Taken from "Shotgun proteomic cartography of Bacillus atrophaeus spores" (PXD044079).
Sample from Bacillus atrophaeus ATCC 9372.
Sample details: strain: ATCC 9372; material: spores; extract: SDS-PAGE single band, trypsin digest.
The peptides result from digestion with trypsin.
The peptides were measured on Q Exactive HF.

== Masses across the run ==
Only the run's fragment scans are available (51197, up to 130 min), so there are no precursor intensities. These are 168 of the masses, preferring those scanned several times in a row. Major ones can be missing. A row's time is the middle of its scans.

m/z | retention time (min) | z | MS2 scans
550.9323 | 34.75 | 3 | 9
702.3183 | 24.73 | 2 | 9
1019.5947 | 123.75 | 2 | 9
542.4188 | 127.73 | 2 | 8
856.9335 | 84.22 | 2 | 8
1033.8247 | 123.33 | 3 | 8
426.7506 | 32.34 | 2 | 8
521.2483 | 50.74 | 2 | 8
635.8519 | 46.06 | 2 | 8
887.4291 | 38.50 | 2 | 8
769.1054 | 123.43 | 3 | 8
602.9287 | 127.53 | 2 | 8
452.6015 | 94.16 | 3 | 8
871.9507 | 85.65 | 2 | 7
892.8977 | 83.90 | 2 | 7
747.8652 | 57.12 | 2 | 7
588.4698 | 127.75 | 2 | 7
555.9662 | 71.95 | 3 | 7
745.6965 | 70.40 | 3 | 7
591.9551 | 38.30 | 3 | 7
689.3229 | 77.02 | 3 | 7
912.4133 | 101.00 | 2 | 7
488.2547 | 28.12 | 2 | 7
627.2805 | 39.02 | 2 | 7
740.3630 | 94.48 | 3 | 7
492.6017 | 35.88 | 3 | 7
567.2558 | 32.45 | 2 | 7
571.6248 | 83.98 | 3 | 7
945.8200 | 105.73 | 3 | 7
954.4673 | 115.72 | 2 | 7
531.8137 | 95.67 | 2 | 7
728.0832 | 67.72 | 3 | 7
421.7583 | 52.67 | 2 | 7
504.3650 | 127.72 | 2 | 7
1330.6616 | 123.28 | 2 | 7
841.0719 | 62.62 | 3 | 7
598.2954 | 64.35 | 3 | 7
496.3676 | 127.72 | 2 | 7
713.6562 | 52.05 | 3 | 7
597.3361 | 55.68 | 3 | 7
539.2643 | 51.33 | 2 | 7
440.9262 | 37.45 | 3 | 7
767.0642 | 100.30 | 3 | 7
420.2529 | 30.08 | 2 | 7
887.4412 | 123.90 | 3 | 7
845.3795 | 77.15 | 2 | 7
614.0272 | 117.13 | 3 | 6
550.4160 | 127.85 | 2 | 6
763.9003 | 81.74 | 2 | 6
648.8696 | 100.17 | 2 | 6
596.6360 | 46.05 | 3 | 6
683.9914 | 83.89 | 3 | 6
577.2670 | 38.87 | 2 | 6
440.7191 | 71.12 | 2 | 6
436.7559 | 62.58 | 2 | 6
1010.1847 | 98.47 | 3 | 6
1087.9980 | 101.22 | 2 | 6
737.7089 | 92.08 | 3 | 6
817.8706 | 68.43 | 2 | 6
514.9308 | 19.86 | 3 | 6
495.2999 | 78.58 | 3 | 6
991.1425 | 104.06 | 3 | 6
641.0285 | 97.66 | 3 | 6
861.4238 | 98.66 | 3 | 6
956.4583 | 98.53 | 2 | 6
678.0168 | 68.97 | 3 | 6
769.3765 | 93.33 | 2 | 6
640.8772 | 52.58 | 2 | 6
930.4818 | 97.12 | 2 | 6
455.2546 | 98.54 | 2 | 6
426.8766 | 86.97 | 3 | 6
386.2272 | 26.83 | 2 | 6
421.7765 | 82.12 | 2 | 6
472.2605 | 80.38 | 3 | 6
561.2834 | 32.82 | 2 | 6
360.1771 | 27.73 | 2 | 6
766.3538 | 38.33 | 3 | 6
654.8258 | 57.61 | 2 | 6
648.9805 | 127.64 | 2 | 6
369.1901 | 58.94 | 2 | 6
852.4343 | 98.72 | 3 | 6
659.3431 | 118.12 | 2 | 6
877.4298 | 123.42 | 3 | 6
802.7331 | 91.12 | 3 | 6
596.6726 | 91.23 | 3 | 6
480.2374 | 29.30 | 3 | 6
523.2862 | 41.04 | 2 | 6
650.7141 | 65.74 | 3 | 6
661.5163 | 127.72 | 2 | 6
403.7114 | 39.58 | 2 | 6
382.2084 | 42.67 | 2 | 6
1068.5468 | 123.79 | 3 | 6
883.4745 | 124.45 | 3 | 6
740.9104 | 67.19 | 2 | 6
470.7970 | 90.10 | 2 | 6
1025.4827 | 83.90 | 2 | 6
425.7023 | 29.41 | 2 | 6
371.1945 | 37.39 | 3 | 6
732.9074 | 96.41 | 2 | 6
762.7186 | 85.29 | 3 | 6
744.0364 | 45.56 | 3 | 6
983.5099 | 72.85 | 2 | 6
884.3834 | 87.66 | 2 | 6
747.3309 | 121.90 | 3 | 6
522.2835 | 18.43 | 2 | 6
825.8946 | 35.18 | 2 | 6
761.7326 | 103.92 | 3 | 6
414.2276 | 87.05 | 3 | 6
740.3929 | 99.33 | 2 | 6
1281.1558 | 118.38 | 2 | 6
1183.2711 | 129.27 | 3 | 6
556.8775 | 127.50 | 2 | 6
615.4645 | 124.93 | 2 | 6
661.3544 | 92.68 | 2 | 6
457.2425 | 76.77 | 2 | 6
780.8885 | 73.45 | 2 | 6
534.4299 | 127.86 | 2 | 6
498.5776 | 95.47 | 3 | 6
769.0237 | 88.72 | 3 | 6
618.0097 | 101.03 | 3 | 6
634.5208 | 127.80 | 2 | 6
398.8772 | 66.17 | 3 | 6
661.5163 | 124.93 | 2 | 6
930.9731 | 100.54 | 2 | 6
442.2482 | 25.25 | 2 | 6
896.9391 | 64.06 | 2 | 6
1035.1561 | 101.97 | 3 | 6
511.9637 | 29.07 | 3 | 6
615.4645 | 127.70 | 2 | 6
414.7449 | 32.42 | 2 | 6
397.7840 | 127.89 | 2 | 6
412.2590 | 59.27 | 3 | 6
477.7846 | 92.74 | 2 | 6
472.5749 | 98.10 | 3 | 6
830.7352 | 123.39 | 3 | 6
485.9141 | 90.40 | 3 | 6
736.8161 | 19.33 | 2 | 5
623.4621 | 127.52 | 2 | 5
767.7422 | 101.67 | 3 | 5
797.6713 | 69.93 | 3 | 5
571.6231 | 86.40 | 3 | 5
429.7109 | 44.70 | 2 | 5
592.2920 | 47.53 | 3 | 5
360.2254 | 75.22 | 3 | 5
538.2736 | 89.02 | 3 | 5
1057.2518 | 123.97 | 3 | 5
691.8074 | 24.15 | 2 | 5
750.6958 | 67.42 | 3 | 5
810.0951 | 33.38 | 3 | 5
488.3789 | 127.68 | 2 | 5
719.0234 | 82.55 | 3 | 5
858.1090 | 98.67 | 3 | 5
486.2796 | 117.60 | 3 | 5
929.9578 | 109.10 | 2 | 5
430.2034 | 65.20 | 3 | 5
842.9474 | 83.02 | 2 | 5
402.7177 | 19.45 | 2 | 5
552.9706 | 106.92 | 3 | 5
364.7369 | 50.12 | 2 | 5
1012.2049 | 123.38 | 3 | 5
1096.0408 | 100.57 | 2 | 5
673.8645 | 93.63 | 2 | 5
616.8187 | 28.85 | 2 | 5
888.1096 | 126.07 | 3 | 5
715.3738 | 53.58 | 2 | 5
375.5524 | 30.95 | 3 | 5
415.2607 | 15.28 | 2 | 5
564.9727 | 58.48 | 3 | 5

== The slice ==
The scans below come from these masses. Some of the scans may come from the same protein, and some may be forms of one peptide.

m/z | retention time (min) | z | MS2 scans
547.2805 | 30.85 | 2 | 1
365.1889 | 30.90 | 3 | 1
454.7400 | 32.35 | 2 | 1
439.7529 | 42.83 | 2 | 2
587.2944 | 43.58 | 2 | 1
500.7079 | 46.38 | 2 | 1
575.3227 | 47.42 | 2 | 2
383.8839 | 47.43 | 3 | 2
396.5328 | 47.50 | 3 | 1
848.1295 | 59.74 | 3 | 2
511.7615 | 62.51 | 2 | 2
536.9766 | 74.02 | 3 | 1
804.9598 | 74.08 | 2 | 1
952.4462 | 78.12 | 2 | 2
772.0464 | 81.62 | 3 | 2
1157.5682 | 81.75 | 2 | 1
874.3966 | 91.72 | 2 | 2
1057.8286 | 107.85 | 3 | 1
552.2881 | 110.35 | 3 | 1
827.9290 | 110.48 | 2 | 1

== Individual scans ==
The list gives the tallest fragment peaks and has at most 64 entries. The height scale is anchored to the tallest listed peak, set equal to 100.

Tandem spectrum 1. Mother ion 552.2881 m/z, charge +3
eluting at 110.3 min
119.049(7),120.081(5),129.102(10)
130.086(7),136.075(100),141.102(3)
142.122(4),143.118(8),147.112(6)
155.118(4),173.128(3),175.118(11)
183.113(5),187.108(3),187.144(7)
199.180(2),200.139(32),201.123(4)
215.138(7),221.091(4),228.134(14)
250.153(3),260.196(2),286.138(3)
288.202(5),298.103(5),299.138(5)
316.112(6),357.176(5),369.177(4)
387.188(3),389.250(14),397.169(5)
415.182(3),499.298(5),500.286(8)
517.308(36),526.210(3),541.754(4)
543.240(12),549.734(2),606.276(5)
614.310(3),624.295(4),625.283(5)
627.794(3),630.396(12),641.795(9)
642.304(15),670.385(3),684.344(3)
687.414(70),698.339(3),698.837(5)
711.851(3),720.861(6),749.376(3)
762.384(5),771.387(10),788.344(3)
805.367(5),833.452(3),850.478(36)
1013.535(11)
Ranking: {"NIEADVYYGIQTLR": "confident"}
From: Aspartate ammonia-lyase (BATR1942_10070, A0ABM5LYH3)
Matched peaks:
mz,ion
175.118,y1
288.202,y2
389.250,y3
517.308,y4
630.396,y5
687.414,y6
850.478,y7
1013.535,y8
228.134,b2
357.176,b3
543.240,b5
642.304,b6
805.367,b7
499.298,y4-H2O
500.286,y4-NH3
250.153,y4-H2O^2
670.385,y6-NH3
833.452,y7-NH3
762.384,y13-NH3^2
526.210,b5-NH3
624.295,b6-H2O
625.283,b6-NH3
788.344,b7-NH3
200.139,a2
614.310,a6
187.144,internal TL-CO
215.138,internal TL
221.091,internal YG
286.138,internal ADV
298.103,internal EAD-H2O
316.112,internal EAD
415.182,internal EADV
136.075,immonium Y

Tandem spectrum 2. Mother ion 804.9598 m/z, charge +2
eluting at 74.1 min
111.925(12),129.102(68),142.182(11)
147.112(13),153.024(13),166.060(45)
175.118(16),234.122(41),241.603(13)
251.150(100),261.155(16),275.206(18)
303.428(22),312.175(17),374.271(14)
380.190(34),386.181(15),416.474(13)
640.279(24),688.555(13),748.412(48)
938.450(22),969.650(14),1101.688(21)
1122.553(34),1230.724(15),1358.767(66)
Ranking: {"IHEEMINALAIVKK": "confident"}
From: Aspartate ammonia-lyase (BATR1942_10070, A0ABM5LYH3)
Matched peaks:
mz,ion
147.112,y1
275.206,y2
374.271,y3
969.650,y9
1358.767,y12
748.412,y13^2
251.150,b2
380.190,b3
640.279,b5
938.450,b8
1122.553,b10
129.102,y1-H2O

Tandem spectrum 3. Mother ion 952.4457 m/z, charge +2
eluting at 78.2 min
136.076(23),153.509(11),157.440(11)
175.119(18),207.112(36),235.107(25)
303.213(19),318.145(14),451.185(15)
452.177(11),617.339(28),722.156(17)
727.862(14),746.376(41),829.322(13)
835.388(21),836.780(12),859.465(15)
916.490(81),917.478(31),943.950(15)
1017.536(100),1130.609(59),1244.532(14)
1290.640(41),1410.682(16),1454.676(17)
Ranking: {"SFTDYC[Carbamidomethyl]LTGIEANEKR": "confident"}
From: Aspartate ammonia-lyase (BATR1942_10070, A0ABM5LYH3)
Matched peaks:
mz,ion
175.119,y1
303.213,y2
617.339,y5
746.376,y6
859.465,y7
916.490,y8
1017.536,y9
1130.609,y10
1290.640,y11
835.388,y14^2
235.107,b2
451.185,b4
318.145,b3-H2O
207.112,a2
943.950,p-NH3^2
136.076,immonium Y

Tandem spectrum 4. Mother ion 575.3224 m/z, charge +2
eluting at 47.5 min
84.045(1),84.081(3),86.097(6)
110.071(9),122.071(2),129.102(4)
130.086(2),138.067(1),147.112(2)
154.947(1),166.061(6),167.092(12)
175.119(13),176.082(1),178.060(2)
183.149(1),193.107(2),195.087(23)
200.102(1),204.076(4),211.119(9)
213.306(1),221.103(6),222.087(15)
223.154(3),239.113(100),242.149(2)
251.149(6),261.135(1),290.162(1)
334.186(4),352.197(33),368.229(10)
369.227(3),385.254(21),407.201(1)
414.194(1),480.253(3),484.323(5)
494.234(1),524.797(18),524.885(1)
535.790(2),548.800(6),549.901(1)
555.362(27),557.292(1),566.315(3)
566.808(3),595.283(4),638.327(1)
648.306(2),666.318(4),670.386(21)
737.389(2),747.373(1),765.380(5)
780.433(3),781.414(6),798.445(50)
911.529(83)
Ranking: {"THLQDAVPIR": "confident"}
From: Aspartate ammonia-lyase (BATR1942_10070, A0ABM5LYH3)
Matched peaks:
mz,ion
175.119,y1
385.254,y3
484.323,y4
555.362,y5
670.386,y6
798.445,y7
911.529,y8
524.797,y9^2
239.113,b2
352.197,b3
480.253,b4
595.283,b5
666.318,b6
765.380,b7
368.229,y3-NH3
780.433,y7-H2O
781.414,y7-NH3
221.103,b2-H2O
334.186,b3-H2O
648.306,b6-H2O
747.373,b7-H2O
211.119,a2
638.327,a6
737.389,a7
566.315,p-H2O^2
566.808,p-NH3^2
223.154,internal HL-CO
242.149,internal LQ
251.149,internal HL
494.234,internal HLQD
84.045,immonium Q-NH3
86.097,immonium L/I
110.071,immonium H

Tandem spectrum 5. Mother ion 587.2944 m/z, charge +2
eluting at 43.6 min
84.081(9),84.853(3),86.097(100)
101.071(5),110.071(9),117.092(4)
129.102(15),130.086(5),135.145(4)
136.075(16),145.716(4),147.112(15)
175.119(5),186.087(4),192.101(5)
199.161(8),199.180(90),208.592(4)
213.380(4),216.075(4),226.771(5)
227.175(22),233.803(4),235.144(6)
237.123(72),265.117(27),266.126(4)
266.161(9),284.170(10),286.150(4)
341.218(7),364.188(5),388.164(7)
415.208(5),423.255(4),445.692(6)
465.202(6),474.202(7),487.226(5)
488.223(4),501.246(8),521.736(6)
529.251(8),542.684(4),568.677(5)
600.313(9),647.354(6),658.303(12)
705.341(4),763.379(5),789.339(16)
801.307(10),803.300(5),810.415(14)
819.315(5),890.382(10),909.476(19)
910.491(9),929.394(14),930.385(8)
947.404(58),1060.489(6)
Ranking: {"LLGTMENMHK": "confident"}
From: Aspartate ammonia-lyase (BATR1942_10070, A0ABM5LYH3)
Matched peaks:
mz,ion
147.112,y1
284.170,y2
415.208,y3
529.251,y4
658.303,y5
789.339,y6
890.382,y7
445.692,y7^2
947.404,y8
474.202,y8^2
1060.489,y9
227.175,b2
129.102,y1-H2O
130.086,y1-NH3
266.161,y2-H2O
929.394,y8-H2O
930.385,y8-NH3
465.202,y8-H2O^2
521.736,y9-H2O^2
199.180,a2
84.081,immonium K-NH3
86.097,immonium L/I
110.071,immonium H

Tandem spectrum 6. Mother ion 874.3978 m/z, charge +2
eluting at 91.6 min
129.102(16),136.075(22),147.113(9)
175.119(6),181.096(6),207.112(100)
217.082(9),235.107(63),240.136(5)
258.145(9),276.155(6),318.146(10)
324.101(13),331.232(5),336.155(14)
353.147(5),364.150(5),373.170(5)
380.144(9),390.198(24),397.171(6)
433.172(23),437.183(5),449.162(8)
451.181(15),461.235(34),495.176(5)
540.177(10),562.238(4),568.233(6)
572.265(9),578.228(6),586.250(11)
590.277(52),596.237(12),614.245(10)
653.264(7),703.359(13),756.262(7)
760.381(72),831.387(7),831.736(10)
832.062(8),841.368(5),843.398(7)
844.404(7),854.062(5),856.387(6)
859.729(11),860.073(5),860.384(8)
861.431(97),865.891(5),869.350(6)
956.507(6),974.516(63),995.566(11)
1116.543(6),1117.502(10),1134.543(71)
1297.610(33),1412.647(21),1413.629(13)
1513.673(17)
Against scan 3, this peptide measures about 156.10 Da lighter. Recurring here: scan 3's b2 and b4. Shifted by that mass: scan 3's y2 to 147.113 (y1 here), y5 to 461.235 (y4 here), y6 to 590.277 (y5 here), y7 to 703.359 (y6 here), y8 to 760.381 (y7 here).
Ranking: {"SFTDYC[Carbamidomethyl]LTGIEANEK": "confident"}
From: Aspartate ammonia-lyase (BATR1942_10070, A0ABM5LYH3)
Matched peaks:
mz,ion
147.113,y1
276.155,y2
390.198,y3
461.235,y4
590.277,y5
703.359,y6
760.381,y7
861.431,y8
974.516,y9
1134.543,y10
1297.610,y11
1412.647,y12
1513.673,y13
235.107,b2
336.155,b3
451.181,b4
614.245,b5
129.102,y1-H2O
258.145,y2-H2O
373.170,y3-NH3
572.265,y5-H2O
844.404,y8-NH3
956.507,y9-H2O
1116.543,y10-H2O
318.146,b3-H2O
433.172,b4-H2O
596.237,b5-H2O
756.262,b6-H2O
869.350,b7-H2O
207.112,a2
586.250,a5
217.082,internal TD
324.101,internal YC[Carbamidomethyl]
364.150,internal FTD
380.144,internal TDY
437.183,internal YC[Carbamidomethyl]L
540.177,internal TDYC[Carbamidomethyl]
136.075,immonium Y

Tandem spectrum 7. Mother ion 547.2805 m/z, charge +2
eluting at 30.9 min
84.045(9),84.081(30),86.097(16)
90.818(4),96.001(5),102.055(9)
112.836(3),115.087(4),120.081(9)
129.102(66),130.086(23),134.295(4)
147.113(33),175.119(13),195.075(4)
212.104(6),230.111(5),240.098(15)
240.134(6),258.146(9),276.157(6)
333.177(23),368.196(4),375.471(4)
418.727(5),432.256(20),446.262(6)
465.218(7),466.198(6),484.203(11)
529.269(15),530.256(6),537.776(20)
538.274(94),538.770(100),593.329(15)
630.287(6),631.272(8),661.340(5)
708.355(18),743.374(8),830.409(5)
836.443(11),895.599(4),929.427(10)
Ranking: {"QEKDFLGEK": "confident"}
From: Aspartate ammonia-lyase (BATR1942_10070, A0ABM5LYH3)
Matched peaks:
mz,ion
147.113,y1
276.157,y2
333.177,y3
446.262,y4
593.329,y5
708.355,y6
836.443,y7
418.727,y7^2
129.102,y1-H2O
130.086,y1-NH3
258.146,y2-H2O
240.098,b2-H2O
368.196,b3-H2O
484.203,b4-NH3
630.287,b5-H2O
631.272,b5-NH3
743.374,b6-H2O
929.427,b8-H2O
465.218,b8-H2O^2
230.111,a2
538.274,p-H2O^2
538.770,p-NH3^2
84.045,immonium E-H2O
84.081,immonium K-NH3
86.097,immonium L/I
102.055,immonium E
120.081,immonium F

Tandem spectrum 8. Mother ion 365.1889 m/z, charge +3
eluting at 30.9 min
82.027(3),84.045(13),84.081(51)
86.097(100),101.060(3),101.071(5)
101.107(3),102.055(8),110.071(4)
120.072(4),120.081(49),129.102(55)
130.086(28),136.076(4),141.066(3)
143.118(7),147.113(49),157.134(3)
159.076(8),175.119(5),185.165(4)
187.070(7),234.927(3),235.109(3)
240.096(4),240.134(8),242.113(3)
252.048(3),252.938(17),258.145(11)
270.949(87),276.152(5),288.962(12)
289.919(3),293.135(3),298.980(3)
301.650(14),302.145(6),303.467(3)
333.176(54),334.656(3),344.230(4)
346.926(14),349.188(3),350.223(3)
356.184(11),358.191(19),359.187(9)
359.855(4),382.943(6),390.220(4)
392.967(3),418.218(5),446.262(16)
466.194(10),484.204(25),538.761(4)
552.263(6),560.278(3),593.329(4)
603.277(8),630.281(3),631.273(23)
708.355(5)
Same neutral mass as scan 7, at another charge and at about the same time. Shared peaks include scan 7's y1, y2, y3, y4, y5 and y6.
Ranking: {"QEKDFLGEK": "confident"}
From: Aspartate ammonia-lyase (BATR1942_10070, A0ABM5LYH3)
Matched peaks:
mz,ion
147.113,y1
276.152,y2
333.176,y3
446.262,y4
593.329,y5
708.355,y6
129.102,y1-H2O
130.086,y1-NH3
258.145,y2-H2O
240.096,b2-H2O
484.204,b4-NH3
242.113,b4-H2O^2
630.281,b5-H2O
631.273,b5-NH3
101.071,a1
359.187,p-H2O^3
159.076,internal GE-CO
187.070,internal GE
84.045,immonium E-H2O
84.081,immonium K-NH3
86.097,immonium L/I
101.107,immonium K
102.055,immonium E
120.081,immonium F

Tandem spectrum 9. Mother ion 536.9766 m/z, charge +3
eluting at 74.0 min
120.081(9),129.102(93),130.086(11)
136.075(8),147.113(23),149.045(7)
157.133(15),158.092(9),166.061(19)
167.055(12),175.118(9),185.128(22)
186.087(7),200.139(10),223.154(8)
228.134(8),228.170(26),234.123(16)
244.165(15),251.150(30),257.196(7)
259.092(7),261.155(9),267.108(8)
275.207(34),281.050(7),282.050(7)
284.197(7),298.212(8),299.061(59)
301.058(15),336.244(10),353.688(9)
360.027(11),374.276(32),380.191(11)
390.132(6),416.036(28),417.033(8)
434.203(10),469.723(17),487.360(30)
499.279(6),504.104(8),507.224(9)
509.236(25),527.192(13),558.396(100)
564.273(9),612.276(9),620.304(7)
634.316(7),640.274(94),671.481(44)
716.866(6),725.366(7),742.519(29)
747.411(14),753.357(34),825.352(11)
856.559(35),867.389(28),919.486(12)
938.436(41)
The same neutral mass as scan 2, in a different charge state and at about the same time. Shared peaks include that scan's b2, b3, b5, b8, y1, y2 and y3.
Ranking: {"IHEEMINALAIVKK": "confident"}
From: Aspartate ammonia-lyase (BATR1942_10070, A0ABM5LYH3)
Matched peaks:
mz,ion
147.113,y1
275.207,y2
374.276,y3
487.360,y4
558.396,y5
671.481,y6
336.244,y6^2
742.519,y7
856.559,y8
499.279,y13^3
251.150,b2
380.191,b3
509.236,b4
640.274,b5
753.357,b6
434.203,b7^2
938.436,b8
469.723,b8^2
129.102,y1-H2O
130.086,y1-NH3
257.196,y2-H2O
223.154,a2
612.276,a5
725.366,a6
157.133,internal AL-CO
158.092,internal NA-CO
185.128,internal AL
186.087,internal NA
200.139,internal IN-CO
228.134,internal IN
228.170,internal VK
259.092,internal EE
267.108,internal HE
284.197,internal AIV
298.212,internal LAI
390.132,internal EEM
527.192,internal HEEM

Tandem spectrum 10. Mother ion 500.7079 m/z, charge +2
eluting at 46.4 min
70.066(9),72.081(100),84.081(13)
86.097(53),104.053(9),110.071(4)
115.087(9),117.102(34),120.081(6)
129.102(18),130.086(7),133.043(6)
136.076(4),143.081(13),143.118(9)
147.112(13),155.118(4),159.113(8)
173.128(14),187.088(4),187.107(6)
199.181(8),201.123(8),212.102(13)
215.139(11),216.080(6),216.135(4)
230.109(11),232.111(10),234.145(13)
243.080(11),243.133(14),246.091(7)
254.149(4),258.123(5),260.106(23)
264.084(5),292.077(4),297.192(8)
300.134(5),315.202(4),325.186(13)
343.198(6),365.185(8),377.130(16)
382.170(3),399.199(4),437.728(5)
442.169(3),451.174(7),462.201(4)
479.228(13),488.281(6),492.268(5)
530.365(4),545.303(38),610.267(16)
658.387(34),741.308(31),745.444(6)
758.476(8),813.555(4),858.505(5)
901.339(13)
Ranking: {"VC[Carbamidomethyl]MMNMSK": "confident"}
From: Aspartate ammonia-lyase (BATR1942_10070, A0ABM5LYH3)
Matched peaks:
mz,ion
147.112,y1
234.145,y2
365.185,y3
479.228,y4
610.267,y5
741.308,y6
901.339,y7
451.174,y7^2
260.106,b2
129.102,y1-H2O
130.086,y1-NH3
216.135,y2-H2O
462.201,y4-NH3
442.169,y7-H2O^2
232.111,a2
377.130,internal MMN
72.081,immonium V
84.081,immonium K-NH3
104.053,immonium M
133.043,immonium C(cam)

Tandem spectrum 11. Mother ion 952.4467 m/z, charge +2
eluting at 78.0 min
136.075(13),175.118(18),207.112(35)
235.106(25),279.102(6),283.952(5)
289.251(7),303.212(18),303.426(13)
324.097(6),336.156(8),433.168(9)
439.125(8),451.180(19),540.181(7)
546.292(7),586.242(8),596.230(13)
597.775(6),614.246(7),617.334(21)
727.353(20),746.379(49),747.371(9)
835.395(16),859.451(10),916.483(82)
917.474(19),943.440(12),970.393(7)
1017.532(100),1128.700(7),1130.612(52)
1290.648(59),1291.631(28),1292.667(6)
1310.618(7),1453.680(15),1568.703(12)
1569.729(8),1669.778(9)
The same precursor as scan 3 and at about the same time. Recurring here: that scan's y5, y6, y7, y8, y9, y10, y11 and y14^2.
Ranking: {"SFTDYC[Carbamidomethyl]LTGIEANEKR": "confident"}
From: Aspartate ammonia-lyase (BATR1942_10070, A0ABM5LYH3)
Matched peaks:
mz,ion
175.118,y1
303.212,y2
546.292,y4
617.334,y5
746.379,y6
859.451,y7
916.483,y8
1017.532,y9
1130.612,y10
1290.648,y11
727.353,y12^2
1669.778,y14
835.395,y14^2
235.106,b2
336.156,b3
451.180,b4
614.246,b5
433.168,b4-H2O
596.230,b5-H2O
970.393,b8-H2O
207.112,a2
943.440,p-H2O^2
324.097,internal YC[Carbamidomethyl]
439.125,internal DYC[Carbamidomethyl]
136.075,immonium Y

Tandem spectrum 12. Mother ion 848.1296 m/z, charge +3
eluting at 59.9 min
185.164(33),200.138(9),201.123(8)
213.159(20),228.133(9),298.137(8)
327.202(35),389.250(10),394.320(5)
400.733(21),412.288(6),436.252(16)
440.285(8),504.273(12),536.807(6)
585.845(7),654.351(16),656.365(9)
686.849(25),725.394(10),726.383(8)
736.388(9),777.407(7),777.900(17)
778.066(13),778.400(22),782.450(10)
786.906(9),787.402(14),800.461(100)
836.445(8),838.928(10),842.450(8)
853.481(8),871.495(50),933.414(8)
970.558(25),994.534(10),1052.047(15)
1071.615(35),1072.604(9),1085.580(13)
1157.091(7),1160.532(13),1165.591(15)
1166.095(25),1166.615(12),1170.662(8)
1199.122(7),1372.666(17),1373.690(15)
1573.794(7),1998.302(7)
Ranking: {"NIVLTQSPASLAVSLGQRATISC[Carbamidomethyl]R": "tentative"}
Matched peaks:
mz,ion
1052.047,y20^2
228.133,b2
327.202,b3
440.285,b4
853.481,b8
836.445,b8-NH3
200.138,a2
412.288,a4
842.450,p-NH3^3

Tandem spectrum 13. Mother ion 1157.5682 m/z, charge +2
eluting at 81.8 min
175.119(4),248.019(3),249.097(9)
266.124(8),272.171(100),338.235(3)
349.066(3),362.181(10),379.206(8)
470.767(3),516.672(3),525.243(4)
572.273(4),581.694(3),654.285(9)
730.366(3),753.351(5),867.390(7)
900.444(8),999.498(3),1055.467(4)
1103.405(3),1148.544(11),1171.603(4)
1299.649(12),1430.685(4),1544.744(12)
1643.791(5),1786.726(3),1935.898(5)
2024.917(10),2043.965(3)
Ranking: {"QHLYEVNMGATAVGTGLNADPR": "confident"}
From: Aspartate ammonia-lyase (BATR1942_10070, A0ABM5LYH3)
Matched peaks:
mz,ion
175.119,y1
272.171,y2
572.273,y5
900.444,y9
999.498,y10
1171.603,y12
1299.649,y14
1430.685,y15
1544.744,y16
1643.791,y17
1935.898,y19
266.124,b2
379.206,b3
249.097,b2-NH3
362.181,b3-NH3
525.243,b4-NH3
654.285,b5-NH3
753.351,b6-NH3
867.390,b7-NH3
1055.467,b9-NH3
2024.917,b20-H2O
1148.544,p-H2O^2

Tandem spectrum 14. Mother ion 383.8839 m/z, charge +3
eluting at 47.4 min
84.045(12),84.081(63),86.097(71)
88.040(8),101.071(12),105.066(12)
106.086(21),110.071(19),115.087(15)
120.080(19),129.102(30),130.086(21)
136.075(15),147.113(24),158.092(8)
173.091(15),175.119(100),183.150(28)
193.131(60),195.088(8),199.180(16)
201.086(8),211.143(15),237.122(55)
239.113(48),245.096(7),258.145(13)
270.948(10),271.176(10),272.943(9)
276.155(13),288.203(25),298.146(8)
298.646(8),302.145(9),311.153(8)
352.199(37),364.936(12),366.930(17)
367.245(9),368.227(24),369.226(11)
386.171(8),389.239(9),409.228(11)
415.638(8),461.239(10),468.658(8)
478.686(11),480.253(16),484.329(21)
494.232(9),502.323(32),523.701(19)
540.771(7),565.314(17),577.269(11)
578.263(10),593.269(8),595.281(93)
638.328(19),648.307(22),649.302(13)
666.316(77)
The same neutral mass as scan 4, at another charge and at about the same time. Shared peaks include that scan's b2, b3, b4, b5, b6, y1 and y4.
Ranking: {"THLQDAVPIR": "confident"}
From: Aspartate ammonia-lyase (BATR1942_10070, A0ABM5LYH3)
Matched peaks:
mz,ion
175.119,y1
288.203,y2
193.131,y3^2
484.329,y4
239.113,b2
352.199,b3
480.253,b4
595.281,b5
298.146,b5^2
666.316,b6
158.092,y1-NH3
271.176,y2-NH3
367.245,y3-H2O
368.227,y3-NH3
577.269,b5-H2O
578.263,b5-NH3
648.307,b6-H2O
649.302,b6-NH3
638.328,a6
183.150,internal PI-CO
211.143,internal PI
494.232,internal HLQD
84.045,immonium Q-NH3
86.097,immonium L/I
88.040,immonium D
101.071,immonium Q
110.071,immonium H

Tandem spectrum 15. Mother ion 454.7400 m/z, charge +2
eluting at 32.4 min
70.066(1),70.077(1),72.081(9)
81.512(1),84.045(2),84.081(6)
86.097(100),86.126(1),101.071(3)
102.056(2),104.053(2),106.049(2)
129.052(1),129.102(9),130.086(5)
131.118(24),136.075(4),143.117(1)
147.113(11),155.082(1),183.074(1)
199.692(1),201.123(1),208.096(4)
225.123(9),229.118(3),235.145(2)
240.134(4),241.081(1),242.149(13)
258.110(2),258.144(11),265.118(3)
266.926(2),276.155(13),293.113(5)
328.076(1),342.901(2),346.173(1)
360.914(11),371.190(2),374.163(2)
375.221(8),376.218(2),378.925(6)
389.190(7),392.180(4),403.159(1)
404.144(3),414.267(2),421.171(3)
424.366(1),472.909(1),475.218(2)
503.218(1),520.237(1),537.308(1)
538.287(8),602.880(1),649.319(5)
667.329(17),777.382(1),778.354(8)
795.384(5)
Ranking: {"LQEYVEK": "confident"}
From: Aspartate ammonia-lyase (BATR1942_10070, A0ABM5LYH3)
Matched peaks:
mz,ion
147.113,y1
276.155,y2
375.221,y3
538.287,y4
667.329,y5
795.384,y6
242.149,b2
371.190,b3
129.102,y1-H2O
130.086,y1-NH3
258.144,y2-H2O
649.319,y5-H2O
777.382,y6-H2O
778.354,y6-NH3
389.190,y6-H2O^2
225.123,b2-NH3
201.123,internal VE-CO
229.118,internal VE
258.110,internal QE
265.118,internal EY-CO
293.113,internal EY
392.180,internal EYV
403.159,internal QEY-H2O
421.171,internal QEY
520.237,internal QEYV
72.081,immonium V
84.045,immonium E-H2O
84.081,immonium K-NH3
86.097,immonium L/I
101.071,immonium Q
102.056,immonium E
136.075,immonium Y

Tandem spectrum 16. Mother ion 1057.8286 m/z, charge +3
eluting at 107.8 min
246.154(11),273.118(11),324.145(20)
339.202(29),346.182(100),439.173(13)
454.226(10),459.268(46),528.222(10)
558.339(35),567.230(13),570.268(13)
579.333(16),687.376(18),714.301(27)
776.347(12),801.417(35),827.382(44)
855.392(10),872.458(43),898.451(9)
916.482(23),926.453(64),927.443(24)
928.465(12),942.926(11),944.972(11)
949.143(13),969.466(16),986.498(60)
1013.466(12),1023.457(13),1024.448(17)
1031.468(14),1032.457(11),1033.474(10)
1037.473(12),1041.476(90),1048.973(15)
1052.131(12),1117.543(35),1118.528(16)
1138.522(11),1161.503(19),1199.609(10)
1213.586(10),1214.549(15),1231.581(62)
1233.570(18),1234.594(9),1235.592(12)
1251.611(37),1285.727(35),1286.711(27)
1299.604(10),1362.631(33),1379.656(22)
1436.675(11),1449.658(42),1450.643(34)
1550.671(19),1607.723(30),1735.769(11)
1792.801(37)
Ranking: {"WHDQFIVDPIQGGAGTSMNMNANEVIGNR": "confident"}
From: Aspartate ammonia-lyase (BATR1942_10070, A0ABM5LYH3)
Matched peaks:
mz,ion
346.182,y3
459.268,y4
558.339,y5
687.376,y6
801.417,y7
872.458,y8
986.498,y9
1117.543,y10
1231.581,y11
1362.631,y12
1449.658,y13
1607.723,y15
1735.769,y17
1792.801,y18
324.145,b2
439.173,b3
567.230,b4
714.301,b5
827.382,b6
926.453,b7
1041.476,b8
1138.522,b9
1251.611,b10
1379.656,b11
1436.675,b12
969.466,y9-NH3
1213.586,y11-H2O
1214.549,y11-NH3
1023.457,b8-H2O
1024.448,b8-NH3
1234.594,b10-NH3
898.451,a7
339.202,internal PIQ
454.226,internal DPIQ
528.222,internal HDQF
1235.592,b10-NH3 isotope

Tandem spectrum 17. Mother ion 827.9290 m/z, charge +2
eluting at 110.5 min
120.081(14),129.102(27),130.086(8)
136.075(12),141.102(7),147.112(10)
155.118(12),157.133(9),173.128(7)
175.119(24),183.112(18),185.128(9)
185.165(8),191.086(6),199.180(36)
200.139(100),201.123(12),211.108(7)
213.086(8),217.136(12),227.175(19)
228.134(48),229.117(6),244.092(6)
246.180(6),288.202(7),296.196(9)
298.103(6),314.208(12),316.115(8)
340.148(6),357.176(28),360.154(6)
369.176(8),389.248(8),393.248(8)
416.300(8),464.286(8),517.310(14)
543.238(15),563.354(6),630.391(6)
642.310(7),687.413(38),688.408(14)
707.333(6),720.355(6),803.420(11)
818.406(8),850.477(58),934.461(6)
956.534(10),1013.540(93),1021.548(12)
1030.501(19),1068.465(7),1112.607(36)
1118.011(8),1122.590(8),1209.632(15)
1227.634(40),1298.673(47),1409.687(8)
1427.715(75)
The same neutral mass as scan 1, in a different charge state and at about the same time. Shared peaks include that scan's y1, y2, y3, y4, y5, y6, y7 and y8.
Ranking: {"NIEADVYYGIQTLR": "confident"}
From: Aspartate ammonia-lyase (BATR1942_10070, A0ABM5LYH3)
Matched peaks:
mz,ion
175.119,y1
288.202,y2
389.248,y3
517.310,y4
630.391,y5
687.413,y6
850.477,y7
1013.540,y8
1112.607,y9
1227.634,y10
1298.673,y11
1427.715,y12
228.134,b2
357.176,b3
543.238,b5
642.310,b6
1209.632,y10-H2O
211.108,b2-NH3
340.148,b3-NH3
200.139,a2
298.103,internal EAD-H2O
316.115,internal EAD
136.075,immonium Y

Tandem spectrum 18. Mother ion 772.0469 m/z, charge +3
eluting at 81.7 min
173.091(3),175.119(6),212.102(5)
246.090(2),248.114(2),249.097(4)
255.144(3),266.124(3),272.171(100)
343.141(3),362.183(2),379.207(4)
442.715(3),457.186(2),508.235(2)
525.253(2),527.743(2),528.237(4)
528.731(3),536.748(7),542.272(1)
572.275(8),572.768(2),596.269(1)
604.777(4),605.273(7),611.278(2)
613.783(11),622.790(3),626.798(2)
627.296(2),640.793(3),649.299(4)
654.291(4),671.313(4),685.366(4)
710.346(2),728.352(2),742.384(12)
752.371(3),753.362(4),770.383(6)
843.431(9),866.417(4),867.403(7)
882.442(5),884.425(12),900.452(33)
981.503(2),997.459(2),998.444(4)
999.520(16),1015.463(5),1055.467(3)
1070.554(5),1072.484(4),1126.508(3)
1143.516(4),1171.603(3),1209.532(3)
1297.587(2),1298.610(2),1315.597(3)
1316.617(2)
Same neutral mass as scan 13, in a different charge state and at about the same time. Recurring here: scan 13's b2, b3, y1, y2, y5, y9, y10 and y12.
Ranking: {"QHLYEVNMGATAVGTGLNADPR": "confident"}
From: Aspartate ammonia-lyase (BATR1942_10070, A0ABM5LYH3)
Matched peaks:
mz,ion
175.119,y1
272.171,y2
572.275,y5
685.366,y6
742.384,y7
843.431,y8
900.452,y9
999.520,y10
1070.554,y11
1171.603,y12
266.124,b2
379.207,b3
542.272,b4
671.313,b5
770.383,b6
884.425,b7
442.715,b7^2
1015.463,b8
508.235,b8^2
1072.484,b9
536.748,b9^2
1143.516,b10
622.790,b11^2
1315.597,b12
255.144,y2-NH3
882.442,y9-H2O
981.503,y10-H2O
248.114,b2-H2O
249.097,b2-NH3
362.183,b3-NH3
654.291,b5-NH3
752.371,b6-H2O
753.362,b6-NH3
866.417,b7-H2O
867.403,b7-NH3
997.459,b8-H2O
998.444,b8-NH3
1055.467,b9-NH3
527.743,b9-H2O^2
528.237,b9-NH3^2
1126.508,b10-NH3
613.783,b11-H2O^2
1297.587,b12-H2O
649.299,b12-H2O^2
173.091,internal AT
246.090,internal NM

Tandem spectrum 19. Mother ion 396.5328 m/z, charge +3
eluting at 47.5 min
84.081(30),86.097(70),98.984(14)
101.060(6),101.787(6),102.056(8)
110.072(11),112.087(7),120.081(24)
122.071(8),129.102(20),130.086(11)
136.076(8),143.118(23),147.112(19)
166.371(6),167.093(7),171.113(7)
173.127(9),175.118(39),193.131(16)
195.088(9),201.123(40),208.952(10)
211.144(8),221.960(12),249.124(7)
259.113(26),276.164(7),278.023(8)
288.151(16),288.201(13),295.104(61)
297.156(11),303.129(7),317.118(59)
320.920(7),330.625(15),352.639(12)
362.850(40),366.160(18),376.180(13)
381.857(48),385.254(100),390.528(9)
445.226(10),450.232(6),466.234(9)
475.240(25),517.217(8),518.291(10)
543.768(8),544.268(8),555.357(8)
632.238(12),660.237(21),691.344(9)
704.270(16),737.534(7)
Relative to scan 4, this peptide measures about 37.95 Da heavier. Recurring here: scan 4's y1, y3 and y5. Shifted by that mass, divided by the ion's charge: scan 4's b6 to 704.270, y9^2 to 543.768.
Ranking: {"THLQDAVPIR plus a calcium ion in place of two protons (+37.947 Da), site not determined": "fairly confident"}
From: Aspartate ammonia-lyase (BATR1942_10070, A0ABM5LYH3)
Matched peaks:
mz,ion
175.118,y1
288.201,y2
385.254,y3
193.131,y3^2
555.357,y5
475.240,y8^2
543.768,y9^2
362.850,y9^3
317.118,b5^2
704.270,b6
352.639,b6^2
466.234,y8-H2O^2
390.528,p-H2O^3
86.097,immonium L/I
110.072,immonium H
112.087,immonium R-NH3
544.268,y9^2 isotope

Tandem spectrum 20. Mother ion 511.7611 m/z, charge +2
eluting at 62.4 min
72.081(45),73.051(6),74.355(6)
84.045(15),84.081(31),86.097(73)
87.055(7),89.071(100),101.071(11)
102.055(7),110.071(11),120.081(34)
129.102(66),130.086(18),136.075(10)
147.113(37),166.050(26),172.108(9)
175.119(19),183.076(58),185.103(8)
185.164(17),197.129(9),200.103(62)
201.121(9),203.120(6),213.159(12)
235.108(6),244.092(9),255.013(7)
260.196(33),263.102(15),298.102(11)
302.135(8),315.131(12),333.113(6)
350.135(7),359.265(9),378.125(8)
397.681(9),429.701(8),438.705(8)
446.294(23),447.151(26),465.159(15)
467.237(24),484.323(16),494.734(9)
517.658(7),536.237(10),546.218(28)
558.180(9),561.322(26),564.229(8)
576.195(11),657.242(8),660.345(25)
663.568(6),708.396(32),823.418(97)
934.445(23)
Ranking: {"AQDFDSVIK": "confident"}
From: Aspartate ammonia-lyase (BATR1942_10070, A0ABM5LYH3)
Matched peaks:
mz,ion
147.113,y1
260.196,y2
359.265,y3
446.294,y4
561.322,y5
708.396,y6
823.418,y7
200.103,b2
315.131,b3
129.102,y1-H2O
130.086,y1-NH3
934.445,y8-NH3
467.237,y8-H2O^2
183.076,b2-NH3
298.102,b3-NH3
172.108,a2
185.164,internal VI-CO
213.159,internal VI
235.108,internal DF-CO
244.092,internal QD
263.102,internal DF
302.135,internal DSV
350.135,internal FDS
465.159,internal DFDS
72.081,immonium V
84.045,immonium Q-NH3
84.081,immonium K-NH3
86.097,immonium L/I
101.071,immonium Q
120.081,immonium F

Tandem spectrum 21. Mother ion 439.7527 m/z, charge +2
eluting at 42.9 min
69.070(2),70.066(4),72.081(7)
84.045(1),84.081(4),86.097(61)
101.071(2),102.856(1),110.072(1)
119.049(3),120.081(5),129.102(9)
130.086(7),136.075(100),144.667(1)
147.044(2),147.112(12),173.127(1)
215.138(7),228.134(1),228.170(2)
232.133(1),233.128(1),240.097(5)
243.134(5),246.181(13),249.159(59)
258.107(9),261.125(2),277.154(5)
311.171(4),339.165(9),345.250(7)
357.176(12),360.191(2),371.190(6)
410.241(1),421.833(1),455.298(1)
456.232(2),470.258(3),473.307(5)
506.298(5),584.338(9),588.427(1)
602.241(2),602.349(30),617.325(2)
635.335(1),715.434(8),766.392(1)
Ranking: {"YIEQVVK": "confident"}
From: Aspartate ammonia-lyase (BATR1942_10070, A0ABM5LYH3)
Matched peaks:
mz,ion
147.112,y1
246.181,y2
345.250,y3
473.307,y4
602.349,y5
715.434,y6
277.154,b2
129.102,y1-H2O
130.086,y1-NH3
228.170,y2-H2O
455.298,y4-H2O
584.338,y5-H2O
249.159,a2
215.138,internal IE-CO
228.134,internal QV
240.097,internal EQ-H2O
243.134,internal IE
258.107,internal EQ
339.165,internal EQV-H2O
357.176,internal EQV
371.190,internal IEQ
470.258,internal IEQV
72.081,immonium V
84.045,immonium E-H2O
84.081,immonium K-NH3
86.097,immonium L/I
101.071,immonium Q
136.075,immonium Y

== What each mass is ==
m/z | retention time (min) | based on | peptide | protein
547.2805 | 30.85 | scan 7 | QEKDFLGEK | Aspartate ammonia-lyase (A0ABM5LYH3)
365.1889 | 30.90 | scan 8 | QEKDFLGEK | Aspartate ammonia-lyase (A0ABM5LYH3)
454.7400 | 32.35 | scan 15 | LQEYVEK | Aspartate ammonia-lyase (A0ABM5LYH3)
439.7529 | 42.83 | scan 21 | YIEQVVK | Aspartate ammonia-lyase (A0ABM5LYH3)
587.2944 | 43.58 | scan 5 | LLGTMENMHK | Aspartate ammonia-lyase (A0ABM5LYH3)
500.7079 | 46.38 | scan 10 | VC[Carbamidomethyl]MMNMSK | Aspartate ammonia-lyase (A0ABM5LYH3)
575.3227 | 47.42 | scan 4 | THLQDAVPIR | Aspartate ammonia-lyase (A0ABM5LYH3)
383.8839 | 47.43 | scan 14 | THLQDAVPIR | Aspartate ammonia-lyase (A0ABM5LYH3)
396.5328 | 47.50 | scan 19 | THLQDAVPIR with a calcium ion in place of two protons (+37.947 Da); the site is not settled | Aspartate ammonia-lyase (A0ABM5LYH3)
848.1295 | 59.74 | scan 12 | NIVLTQSPASLAVSLGQRATISC[Carbamidomethyl]R (uncertain) | -
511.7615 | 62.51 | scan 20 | AQDFDSVIK | Aspartate ammonia-lyase (A0ABM5LYH3)
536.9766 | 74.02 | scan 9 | IHEEMINALAIVKK | Aspartate ammonia-lyase (A0ABM5LYH3)
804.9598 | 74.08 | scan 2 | IHEEMINALAIVKK | Aspartate ammonia-lyase (A0ABM5LYH3)
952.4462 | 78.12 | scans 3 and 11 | SFTDYC[Carbamidomethyl]LTGIEANEKR | Aspartate ammonia-lyase (A0ABM5LYH3)
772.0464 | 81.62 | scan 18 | QHLYEVNMGATAVGTGLNADPR | Aspartate ammonia-lyase (A0ABM5LYH3)
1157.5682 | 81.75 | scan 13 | QHLYEVNMGATAVGTGLNADPR | Aspartate ammonia-lyase (A0ABM5LYH3)
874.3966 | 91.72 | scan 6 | SFTDYC[Carbamidomethyl]LTGIEANEK | Aspartate ammonia-lyase (A0ABM5LYH3)
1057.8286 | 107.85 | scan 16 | WHDQFIVDPIQGGAGTSMNMNANEVIGNR | Aspartate ammonia-lyase (A0ABM5LYH3)
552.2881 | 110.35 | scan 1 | NIEADVYYGIQTLR | Aspartate ammonia-lyase (A0ABM5LYH3)
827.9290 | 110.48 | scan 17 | NIEADVYYGIQTLR | Aspartate ammonia-lyase (A0ABM5LYH3)

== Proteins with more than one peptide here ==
- Scans 1, 2, 3, 4, 5, 6, 7, 8, 9, 10, 11, 13, 14, 15, 16, 17, 18, 19, 20 and 21: 13 peptides of Aspartate ammonia-lyase (BATR1942_10070, A0ABM5LYH3). These scans cover residues 10-32, 44-57, 89-117, 163-172, 178-186, 190-199, 223-251, 286-293 and 385-407 of its 476 residues.